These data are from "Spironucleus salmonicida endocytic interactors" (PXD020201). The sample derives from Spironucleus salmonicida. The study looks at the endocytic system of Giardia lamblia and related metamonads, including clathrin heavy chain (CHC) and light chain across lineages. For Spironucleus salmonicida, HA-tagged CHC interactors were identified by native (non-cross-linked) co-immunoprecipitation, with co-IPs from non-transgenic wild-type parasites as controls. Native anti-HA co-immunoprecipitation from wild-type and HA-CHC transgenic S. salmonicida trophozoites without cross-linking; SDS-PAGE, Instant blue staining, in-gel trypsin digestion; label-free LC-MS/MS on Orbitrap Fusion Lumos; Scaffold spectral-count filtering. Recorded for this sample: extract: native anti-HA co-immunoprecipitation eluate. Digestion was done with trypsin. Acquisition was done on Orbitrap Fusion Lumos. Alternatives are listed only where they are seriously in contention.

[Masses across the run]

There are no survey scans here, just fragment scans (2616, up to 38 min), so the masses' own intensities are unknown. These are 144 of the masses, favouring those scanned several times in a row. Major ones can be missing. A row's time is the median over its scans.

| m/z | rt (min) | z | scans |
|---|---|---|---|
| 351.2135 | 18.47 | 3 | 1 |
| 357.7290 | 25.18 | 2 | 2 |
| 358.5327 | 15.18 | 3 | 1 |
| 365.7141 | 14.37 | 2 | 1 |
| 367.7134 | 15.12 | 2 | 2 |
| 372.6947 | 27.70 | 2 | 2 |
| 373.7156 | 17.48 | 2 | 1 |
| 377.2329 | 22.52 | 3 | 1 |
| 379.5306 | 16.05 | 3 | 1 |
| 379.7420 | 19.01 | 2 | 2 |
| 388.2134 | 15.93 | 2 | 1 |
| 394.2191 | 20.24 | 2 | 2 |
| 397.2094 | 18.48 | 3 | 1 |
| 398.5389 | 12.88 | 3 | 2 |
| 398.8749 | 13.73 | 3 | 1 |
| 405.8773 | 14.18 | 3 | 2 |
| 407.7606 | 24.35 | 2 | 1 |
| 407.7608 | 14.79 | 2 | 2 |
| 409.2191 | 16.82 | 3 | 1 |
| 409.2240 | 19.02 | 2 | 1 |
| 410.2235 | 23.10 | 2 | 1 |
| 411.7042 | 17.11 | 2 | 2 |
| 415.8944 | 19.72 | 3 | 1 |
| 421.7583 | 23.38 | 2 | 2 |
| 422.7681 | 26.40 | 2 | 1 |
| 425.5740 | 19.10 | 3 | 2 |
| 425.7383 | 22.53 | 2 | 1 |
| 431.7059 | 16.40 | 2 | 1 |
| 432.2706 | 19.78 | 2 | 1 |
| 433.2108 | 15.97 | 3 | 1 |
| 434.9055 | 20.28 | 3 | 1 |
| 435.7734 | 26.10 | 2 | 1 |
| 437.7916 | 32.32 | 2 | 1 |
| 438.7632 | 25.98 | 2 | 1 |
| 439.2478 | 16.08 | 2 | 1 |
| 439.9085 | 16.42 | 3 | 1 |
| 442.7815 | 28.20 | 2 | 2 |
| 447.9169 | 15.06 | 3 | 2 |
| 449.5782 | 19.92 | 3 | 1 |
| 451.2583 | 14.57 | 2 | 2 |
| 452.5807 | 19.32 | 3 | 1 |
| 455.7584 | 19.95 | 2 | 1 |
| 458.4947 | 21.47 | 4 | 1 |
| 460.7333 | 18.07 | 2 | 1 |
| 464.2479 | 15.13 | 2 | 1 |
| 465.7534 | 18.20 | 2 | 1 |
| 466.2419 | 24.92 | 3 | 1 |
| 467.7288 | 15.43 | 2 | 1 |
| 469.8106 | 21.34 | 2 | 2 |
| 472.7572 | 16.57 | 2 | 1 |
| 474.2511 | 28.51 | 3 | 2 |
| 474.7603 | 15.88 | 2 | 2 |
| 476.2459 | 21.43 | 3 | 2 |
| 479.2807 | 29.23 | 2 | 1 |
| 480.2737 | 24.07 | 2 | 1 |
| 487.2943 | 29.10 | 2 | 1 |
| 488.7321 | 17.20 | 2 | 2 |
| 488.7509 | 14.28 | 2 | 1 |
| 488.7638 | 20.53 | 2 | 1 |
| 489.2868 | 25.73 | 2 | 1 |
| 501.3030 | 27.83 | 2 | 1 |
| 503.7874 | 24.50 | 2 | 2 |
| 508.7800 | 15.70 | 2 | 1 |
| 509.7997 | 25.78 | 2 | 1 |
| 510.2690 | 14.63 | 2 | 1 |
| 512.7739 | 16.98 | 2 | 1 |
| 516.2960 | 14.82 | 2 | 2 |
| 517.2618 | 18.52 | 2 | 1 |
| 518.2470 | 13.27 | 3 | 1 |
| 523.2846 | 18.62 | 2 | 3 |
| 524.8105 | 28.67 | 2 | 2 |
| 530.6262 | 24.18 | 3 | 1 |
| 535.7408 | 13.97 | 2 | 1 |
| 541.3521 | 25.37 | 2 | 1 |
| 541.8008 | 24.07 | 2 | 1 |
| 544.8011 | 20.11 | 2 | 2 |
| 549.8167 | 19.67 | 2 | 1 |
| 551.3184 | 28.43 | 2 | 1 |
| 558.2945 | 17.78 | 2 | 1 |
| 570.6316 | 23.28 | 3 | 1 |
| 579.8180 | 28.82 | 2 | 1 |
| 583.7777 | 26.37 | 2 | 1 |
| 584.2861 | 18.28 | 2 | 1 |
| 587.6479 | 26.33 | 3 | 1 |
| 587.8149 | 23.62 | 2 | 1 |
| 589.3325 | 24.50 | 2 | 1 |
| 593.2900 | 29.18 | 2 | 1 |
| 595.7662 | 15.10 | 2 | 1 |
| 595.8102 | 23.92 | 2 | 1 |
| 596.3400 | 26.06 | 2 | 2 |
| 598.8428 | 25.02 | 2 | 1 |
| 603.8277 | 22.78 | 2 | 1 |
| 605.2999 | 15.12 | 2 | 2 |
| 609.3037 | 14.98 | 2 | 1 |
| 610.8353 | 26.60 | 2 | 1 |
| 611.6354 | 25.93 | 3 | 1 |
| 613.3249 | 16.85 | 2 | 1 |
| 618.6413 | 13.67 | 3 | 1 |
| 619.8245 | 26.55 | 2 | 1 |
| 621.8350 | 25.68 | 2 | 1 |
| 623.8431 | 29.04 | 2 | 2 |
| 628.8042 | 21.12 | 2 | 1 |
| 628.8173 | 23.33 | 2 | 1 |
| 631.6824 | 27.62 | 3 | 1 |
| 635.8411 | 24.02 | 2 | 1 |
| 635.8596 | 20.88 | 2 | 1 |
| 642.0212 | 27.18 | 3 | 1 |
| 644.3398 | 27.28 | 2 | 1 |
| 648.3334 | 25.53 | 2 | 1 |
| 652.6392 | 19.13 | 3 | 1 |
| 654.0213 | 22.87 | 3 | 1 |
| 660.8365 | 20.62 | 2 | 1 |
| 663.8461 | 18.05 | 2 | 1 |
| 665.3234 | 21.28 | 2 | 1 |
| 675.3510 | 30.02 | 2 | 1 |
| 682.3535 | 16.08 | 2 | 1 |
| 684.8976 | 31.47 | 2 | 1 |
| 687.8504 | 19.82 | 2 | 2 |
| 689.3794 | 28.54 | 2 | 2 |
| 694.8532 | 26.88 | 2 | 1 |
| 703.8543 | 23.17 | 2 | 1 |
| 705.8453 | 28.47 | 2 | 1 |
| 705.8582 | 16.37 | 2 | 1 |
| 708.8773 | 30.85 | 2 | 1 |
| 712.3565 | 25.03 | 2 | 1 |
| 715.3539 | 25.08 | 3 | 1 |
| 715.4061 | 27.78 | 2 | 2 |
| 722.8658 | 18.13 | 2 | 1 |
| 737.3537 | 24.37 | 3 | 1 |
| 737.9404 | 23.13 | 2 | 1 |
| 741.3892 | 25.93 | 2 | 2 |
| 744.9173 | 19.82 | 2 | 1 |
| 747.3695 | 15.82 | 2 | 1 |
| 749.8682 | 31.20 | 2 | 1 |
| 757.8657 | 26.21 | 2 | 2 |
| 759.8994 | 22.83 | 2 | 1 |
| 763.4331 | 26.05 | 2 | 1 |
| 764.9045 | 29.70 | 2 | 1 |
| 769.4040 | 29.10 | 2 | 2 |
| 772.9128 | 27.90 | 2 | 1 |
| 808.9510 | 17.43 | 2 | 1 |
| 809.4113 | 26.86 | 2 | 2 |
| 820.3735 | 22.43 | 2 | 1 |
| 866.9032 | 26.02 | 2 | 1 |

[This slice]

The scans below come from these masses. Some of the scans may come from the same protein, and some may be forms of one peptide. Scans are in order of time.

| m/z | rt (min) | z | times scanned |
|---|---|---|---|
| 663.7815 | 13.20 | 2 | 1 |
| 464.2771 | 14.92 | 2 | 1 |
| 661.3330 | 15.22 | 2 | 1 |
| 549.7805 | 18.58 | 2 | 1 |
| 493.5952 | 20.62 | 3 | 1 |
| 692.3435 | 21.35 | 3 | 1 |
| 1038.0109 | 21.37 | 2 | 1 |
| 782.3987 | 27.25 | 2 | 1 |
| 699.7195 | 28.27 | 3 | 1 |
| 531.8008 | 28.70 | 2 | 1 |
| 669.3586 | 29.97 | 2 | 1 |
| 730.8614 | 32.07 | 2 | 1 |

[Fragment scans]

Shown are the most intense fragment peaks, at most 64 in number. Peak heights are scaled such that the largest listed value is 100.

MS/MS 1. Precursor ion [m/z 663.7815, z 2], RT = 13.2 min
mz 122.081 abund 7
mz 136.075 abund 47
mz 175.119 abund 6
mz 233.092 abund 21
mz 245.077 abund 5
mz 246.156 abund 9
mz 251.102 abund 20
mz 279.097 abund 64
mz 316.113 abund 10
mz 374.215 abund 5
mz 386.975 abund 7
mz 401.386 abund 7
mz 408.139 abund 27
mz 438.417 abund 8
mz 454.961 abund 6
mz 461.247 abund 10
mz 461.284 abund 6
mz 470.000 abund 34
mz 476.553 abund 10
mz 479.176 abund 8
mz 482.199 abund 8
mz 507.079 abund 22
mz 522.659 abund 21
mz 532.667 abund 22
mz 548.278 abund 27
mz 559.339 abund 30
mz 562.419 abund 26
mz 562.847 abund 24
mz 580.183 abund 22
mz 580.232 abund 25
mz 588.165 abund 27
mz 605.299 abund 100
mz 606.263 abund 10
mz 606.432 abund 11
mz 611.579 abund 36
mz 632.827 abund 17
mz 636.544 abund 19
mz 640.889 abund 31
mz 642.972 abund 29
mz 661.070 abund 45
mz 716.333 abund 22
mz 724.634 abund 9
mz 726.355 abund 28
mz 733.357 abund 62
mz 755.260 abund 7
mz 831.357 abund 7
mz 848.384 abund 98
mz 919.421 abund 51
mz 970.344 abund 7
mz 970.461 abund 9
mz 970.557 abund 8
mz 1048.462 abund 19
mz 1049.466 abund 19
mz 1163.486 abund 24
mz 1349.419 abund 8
Matched peaks:
mz,ion
136.075,immonium Y
175.119,y1
245.077,internal-DE
246.156,y2
251.102,a2
279.097,b2
316.113,internal-DEA
374.215,y3
408.139,b3
461.247,y4
479.176,b4
548.278,y5
605.299,y6
716.333,y7-NH3
733.357,y7
831.357,y8-NH3
848.384,y8
919.421,y9
1048.462,y10
1049.466,y10 iso1
1163.486,y11
Likeliest peptide: YDEADQGSSQAR [almost certain]
Source protein: Protein transport protein SEC23 (SS50377_13749, V6LNC0)

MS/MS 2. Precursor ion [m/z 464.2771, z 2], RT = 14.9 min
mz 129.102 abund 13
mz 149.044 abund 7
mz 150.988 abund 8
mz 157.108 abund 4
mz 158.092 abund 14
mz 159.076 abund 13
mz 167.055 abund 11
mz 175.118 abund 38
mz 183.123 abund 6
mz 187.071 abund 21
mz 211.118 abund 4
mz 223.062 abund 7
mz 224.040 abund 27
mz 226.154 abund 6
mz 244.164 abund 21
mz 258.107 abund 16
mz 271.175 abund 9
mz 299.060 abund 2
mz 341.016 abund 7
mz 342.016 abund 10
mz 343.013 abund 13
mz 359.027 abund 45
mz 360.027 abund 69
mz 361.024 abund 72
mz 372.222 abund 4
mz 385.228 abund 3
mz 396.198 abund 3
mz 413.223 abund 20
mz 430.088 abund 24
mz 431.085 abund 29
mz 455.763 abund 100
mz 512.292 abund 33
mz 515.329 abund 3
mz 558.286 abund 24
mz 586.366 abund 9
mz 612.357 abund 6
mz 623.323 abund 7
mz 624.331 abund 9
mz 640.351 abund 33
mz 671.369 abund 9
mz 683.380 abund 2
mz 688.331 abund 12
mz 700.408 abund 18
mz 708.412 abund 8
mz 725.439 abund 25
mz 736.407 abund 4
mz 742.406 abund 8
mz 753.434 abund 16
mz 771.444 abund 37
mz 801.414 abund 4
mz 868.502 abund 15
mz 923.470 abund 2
Matched peaks:
mz,ion
157.108,y1-H2O
158.092,y1-NH3
175.118,y1
211.118,b2-NH3
271.175,y2-NH3
385.228,a4
396.198,b4-NH3
413.223,b4
455.763,p-NH3++
512.292,b5
515.329,y4
586.366,y5
612.357,a6
623.323,b6-NH3
640.351,b6
683.380,y6-NH3
700.408,y6
725.439,a7
736.407,b7-NH3
753.434,b7
771.444,y7
Likeliest peptide: RANAVQLR [almost certain]
Source protein: Nucleosome-binding factor SPN, POB3 subunit (SS50377_14079, V6LPC1)

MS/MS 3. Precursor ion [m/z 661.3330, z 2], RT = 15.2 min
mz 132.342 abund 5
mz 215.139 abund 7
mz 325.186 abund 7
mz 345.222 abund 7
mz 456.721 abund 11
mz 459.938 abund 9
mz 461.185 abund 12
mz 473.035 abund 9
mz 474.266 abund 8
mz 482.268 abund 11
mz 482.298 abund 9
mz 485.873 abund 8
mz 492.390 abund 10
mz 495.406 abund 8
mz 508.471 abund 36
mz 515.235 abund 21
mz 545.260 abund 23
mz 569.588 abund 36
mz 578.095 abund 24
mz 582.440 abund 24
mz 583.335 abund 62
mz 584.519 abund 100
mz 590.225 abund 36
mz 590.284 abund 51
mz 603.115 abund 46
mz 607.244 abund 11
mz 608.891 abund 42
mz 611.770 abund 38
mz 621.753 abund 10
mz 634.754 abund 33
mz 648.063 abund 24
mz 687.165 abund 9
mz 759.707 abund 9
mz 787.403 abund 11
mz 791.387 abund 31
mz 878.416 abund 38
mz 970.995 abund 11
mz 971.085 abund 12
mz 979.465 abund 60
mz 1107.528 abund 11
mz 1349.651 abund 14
Matched peaks:
mz,ion
215.139,b2
325.186,b3-H2O
345.222,y3
474.266,y4
545.260,y10-H2O++
791.387,y7
878.416,y8
979.465,y9
1107.528,y10
Likeliest peptide: LTQTSSTEEAVR [almost certain]
Source protein: Protein transport protein SEC23 (SS50377_13749, V6LNC0)

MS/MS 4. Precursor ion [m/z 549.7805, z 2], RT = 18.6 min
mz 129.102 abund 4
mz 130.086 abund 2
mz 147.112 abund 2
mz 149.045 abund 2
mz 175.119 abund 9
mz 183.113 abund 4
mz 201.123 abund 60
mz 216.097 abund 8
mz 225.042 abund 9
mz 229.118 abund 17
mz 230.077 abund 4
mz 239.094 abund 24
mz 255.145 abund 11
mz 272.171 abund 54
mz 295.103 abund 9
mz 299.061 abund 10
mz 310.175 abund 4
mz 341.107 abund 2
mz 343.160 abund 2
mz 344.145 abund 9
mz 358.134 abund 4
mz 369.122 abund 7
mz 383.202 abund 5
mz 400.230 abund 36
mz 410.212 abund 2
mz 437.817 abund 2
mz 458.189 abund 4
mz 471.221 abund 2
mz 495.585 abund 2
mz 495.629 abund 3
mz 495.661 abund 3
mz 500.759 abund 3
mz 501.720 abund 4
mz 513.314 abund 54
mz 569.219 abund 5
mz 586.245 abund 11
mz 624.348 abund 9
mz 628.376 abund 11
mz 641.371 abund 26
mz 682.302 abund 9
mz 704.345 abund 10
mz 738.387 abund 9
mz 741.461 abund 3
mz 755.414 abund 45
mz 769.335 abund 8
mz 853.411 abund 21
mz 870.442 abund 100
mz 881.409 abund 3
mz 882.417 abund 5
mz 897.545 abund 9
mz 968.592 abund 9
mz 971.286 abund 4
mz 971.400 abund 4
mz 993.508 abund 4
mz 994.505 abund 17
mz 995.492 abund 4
Matched peaks:
mz,ion
175.119,y1
201.123,a2
229.118,b2
230.077,internal-DN
255.145,y2-NH3
272.171,y2
343.160,internal-LDN
344.145,b3
358.134,internal-DNQ
383.202,y3-NH3
400.230,y3
458.189,b4
471.221,internal-LDNQ
513.314,y4
569.219,b5-NH3
586.245,b5
624.348,y5-NH3
641.371,y5
682.302,b6-NH3
738.387,y6-NH3
755.414,y6
853.411,y7-NH3
870.442,y7
Likeliest peptide: DLDNQIQPR [almost certain]
Source protein: CCR4-NOT transcription complex subunit-containing protein (SS50377_12125, V6LSV7)

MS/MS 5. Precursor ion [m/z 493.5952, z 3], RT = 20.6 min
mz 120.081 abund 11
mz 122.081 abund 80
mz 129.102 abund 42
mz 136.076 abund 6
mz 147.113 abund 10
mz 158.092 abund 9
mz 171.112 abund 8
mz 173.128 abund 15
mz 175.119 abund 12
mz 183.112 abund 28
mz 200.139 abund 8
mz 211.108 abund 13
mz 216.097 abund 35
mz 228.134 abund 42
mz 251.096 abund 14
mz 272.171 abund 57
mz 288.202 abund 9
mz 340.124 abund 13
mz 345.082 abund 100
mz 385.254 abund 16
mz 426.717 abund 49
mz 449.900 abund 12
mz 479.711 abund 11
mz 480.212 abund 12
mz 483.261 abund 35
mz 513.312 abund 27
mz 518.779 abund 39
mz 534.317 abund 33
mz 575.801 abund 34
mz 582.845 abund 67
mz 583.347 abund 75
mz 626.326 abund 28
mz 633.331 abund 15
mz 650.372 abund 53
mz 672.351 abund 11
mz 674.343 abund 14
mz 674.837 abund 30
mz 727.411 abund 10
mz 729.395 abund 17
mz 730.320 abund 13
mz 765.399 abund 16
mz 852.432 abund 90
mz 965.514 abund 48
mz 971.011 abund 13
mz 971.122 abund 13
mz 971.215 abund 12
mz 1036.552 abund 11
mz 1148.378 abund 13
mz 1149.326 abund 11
Matched peaks:
mz,ion
158.092,y1-NH3
175.119,y1
200.139,a2
211.108,b2-NH3
216.097,internal-NT
228.134,b2
272.171,y2
340.124,internal-SDH
385.254,y3
426.717,y7++
483.261,y8++
513.312,y4
518.779,y9++
575.801,y10++
626.326,y11++
650.372,y5
674.343,y12-H2O++
674.837,y12-NH3++
765.399,y6
852.432,y7
965.514,y8
1036.552,y9
Likeliest peptide: LNTNALSDHQIPR [almost certain]
Source protein: Uncharacterized protein (SS50377_12286, V6M2V1)

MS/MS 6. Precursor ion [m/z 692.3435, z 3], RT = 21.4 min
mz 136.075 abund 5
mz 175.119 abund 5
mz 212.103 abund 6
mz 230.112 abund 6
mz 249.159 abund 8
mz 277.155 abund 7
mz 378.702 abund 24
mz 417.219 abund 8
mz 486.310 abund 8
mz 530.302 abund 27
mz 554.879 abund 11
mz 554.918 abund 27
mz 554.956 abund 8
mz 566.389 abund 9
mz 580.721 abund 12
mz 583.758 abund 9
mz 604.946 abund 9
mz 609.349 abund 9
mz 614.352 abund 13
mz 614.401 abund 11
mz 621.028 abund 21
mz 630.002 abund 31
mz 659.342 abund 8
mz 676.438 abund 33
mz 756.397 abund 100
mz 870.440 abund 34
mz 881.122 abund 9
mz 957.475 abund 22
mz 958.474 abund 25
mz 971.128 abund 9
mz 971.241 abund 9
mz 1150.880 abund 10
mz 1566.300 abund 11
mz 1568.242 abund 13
Matched peaks:
mz,ion
136.075,immonium Y
175.119,y1
212.103,internal-NP
230.112,internal-TQ
249.159,a2
277.155,b2
378.702,y6++
417.219,y3
530.302,y4
659.342,y5
756.397,y6
870.440,y7
957.475,y8
958.474,y8 iso1
Likeliest peptide: LYQNQETQLSNPELNQR [almost certain]
Source protein: CCR4-NOT transcription complex subunit-containing protein (SS50377_12125, V6LSV7)

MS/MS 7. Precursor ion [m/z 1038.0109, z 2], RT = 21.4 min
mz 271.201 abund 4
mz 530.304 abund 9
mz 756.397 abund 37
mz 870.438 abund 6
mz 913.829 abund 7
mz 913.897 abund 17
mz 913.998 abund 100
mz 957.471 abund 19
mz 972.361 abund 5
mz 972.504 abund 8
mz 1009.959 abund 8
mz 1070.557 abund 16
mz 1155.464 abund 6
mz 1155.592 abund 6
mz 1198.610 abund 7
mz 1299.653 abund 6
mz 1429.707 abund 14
Same neutral mass as scan 6, in a different charge state and at about the same time. The peaks in common include scan 6's y4, y6, y7 and y8.
Matched peaks:
mz,ion
530.304,y4
756.397,y6
870.438,y7
957.471,y8
1070.557,y9
1198.610,y10
1299.653,y11
Likeliest peptide: LYQNQETQLSNPELNQR [highly likely]
Source protein: CCR4-NOT transcription complex subunit-containing protein (SS50377_12125, V6LSV7)

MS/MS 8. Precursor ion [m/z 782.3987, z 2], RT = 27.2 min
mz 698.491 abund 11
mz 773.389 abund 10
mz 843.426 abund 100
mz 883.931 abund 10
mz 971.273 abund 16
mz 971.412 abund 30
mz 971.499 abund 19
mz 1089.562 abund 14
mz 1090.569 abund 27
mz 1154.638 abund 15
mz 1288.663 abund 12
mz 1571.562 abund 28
Matched peaks:
mz,ion
773.389,p-H2O++
843.426,y8
1089.562,y10
1288.663,y12
Likeliest peptide: QFAQFVPNDVGSVR [about even]
Source protein: Protein transport protein SEC23 (SS50377_13749, V6LNC0), if the peptide is right

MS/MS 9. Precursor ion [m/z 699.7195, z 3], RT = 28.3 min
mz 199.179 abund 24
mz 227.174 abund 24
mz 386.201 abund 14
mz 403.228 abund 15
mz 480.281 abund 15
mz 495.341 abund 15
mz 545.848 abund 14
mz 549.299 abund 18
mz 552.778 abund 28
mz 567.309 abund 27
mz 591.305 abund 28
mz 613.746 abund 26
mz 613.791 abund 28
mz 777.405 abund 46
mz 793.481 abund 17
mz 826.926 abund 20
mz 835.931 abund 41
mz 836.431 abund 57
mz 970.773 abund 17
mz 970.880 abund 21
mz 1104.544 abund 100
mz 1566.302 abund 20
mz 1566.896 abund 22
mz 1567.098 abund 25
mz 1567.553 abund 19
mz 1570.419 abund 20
Matched peaks:
mz,ion
199.179,a2
227.174,b2
386.201,y3-NH3
403.228,y3
480.281,internal-PPATI
552.778,y10++
567.309,internal-PPATIS
777.405,y7
793.481,b8
826.926,y16-H2O++
835.931,y16++
836.431,y16++ iso1
1104.544,y10
Likeliest peptide: LLISPPATISPTESSSIQQK [highly likely]
Source protein: CCR4-NOT transcription complex subunit-containing protein (SS50377_12125, V6LSV7)

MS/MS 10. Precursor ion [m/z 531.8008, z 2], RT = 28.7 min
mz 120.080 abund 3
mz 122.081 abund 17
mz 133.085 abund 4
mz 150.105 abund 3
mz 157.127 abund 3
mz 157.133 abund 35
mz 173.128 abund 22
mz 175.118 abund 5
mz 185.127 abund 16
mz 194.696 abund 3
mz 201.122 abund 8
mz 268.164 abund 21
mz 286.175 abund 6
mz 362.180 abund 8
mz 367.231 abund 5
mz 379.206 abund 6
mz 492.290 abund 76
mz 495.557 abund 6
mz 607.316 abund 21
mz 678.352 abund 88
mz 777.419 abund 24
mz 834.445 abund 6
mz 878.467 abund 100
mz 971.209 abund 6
Matched peaks:
mz,ion
120.080,immonium F
157.133,a2
173.128,internal-TV-CO
175.118,y1
185.127,b2
201.122,internal-TV
268.164,b3-H2O
286.175,b3
362.180,y3-NH3
367.231,b4-H2O
379.206,y3
492.290,y4
607.316,y5
678.352,y6
777.419,y7
878.467,y8
Likeliest peptide: AITVADIGFR [almost certain]
Source protein: Nucleosome-binding factor SPN, POB3 subunit (SS50377_14079, V6LPC1)

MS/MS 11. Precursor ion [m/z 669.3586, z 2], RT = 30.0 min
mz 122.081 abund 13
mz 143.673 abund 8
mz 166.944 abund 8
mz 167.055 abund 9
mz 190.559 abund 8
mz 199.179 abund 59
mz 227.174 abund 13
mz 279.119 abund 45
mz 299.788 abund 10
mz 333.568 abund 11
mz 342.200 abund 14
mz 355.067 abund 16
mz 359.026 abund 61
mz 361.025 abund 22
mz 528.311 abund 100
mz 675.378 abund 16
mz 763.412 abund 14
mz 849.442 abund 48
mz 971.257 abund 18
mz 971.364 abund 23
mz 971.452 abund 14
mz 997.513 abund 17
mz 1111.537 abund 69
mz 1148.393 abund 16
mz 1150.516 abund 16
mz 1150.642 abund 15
Matched peaks:
mz,ion
199.179,a2
227.174,b2
342.200,b3
528.311,y5
675.378,y6
849.442,y8
1111.537,y10
Likeliest peptide: LIDFSSFPVQGK [highly likely]
Source protein: Nucleosome-binding factor SPN, POB3 subunit (SS50377_14079, V6LPC1)

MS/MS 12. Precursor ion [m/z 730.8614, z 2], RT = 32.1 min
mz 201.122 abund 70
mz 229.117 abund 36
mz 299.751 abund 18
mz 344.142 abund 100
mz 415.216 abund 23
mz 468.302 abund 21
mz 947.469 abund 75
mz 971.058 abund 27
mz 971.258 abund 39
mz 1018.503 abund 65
Matched peaks:
mz,ion
201.122,a2
229.117,b2
344.142,b3
947.469,y8
1018.503,y9
Likeliest peptide: DIDVAGWNWGTVK [highly likely]
Source protein: Nucleosome-binding factor SPN, POB3 subunit (SS50377_14079, V6LPC1)

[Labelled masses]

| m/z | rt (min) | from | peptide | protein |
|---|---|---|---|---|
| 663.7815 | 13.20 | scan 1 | YDEADQGSSQAR | Protein transport protein SEC23 (V6LNC0) |
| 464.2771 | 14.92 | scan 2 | RANAVQLR | Nucleosome-binding factor SPN, POB3 subunit (V6LPC1) |
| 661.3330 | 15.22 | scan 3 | LTQTSSTEEAVR | Protein transport protein SEC23 (V6LNC0) |
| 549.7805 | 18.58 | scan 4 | DLDNQIQPR | CCR4-NOT transcription complex subunit-containing protein (V6LSV7) |
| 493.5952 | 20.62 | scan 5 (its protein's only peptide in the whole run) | LNTNALSDHQIPR | Uncharacterized protein (V6M2V1) (rests on one peptide) |
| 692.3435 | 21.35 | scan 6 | LYQNQETQLSNPELNQR | CCR4-NOT transcription complex subunit-containing protein (V6LSV7) |
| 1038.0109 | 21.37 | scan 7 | LYQNQETQLSNPELNQR | CCR4-NOT transcription complex subunit-containing protein (V6LSV7) |
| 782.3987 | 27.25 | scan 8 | QFAQFVPNDVGSVR (uncertain) | Protein transport protein SEC23 (V6LNC0), if the peptide is right |
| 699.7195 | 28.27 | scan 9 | LLISPPATISPTESSSIQQK | CCR4-NOT transcription complex subunit-containing protein (V6LSV7) |
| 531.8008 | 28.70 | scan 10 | AITVADIGFR | Nucleosome-binding factor SPN, POB3 subunit (V6LPC1) |
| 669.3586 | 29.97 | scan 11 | LIDFSSFPVQGK | Nucleosome-binding factor SPN, POB3 subunit (V6LPC1) |
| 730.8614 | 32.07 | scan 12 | DIDVAGWNWGTVK | Nucleosome-binding factor SPN, POB3 subunit (V6LPC1) |

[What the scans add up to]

- Scans 1 and 3: 2 peptides of Protein transport protein SEC23 (SS50377_13749, V6LNC0). These scans cover residues 520-531 and 693-704 of its 749 residues. Scan 8 may belong here too.
- Scans 2, 10, 11 and 12: 4 peptides of Nucleosome-binding factor SPN, POB3 subunit (SS50377_14079, V6LPC1). These scans cover residues 7-18, 49-58, 107-119 and 364-371 of its 647 residues.
- Scans 4, 6, 7 and 9: 3 peptides of CCR4-NOT transcription complex subunit-containing protein (SS50377_12125, V6LSV7). These scans cover residues 253-272 and 422-447 of its 566 residues.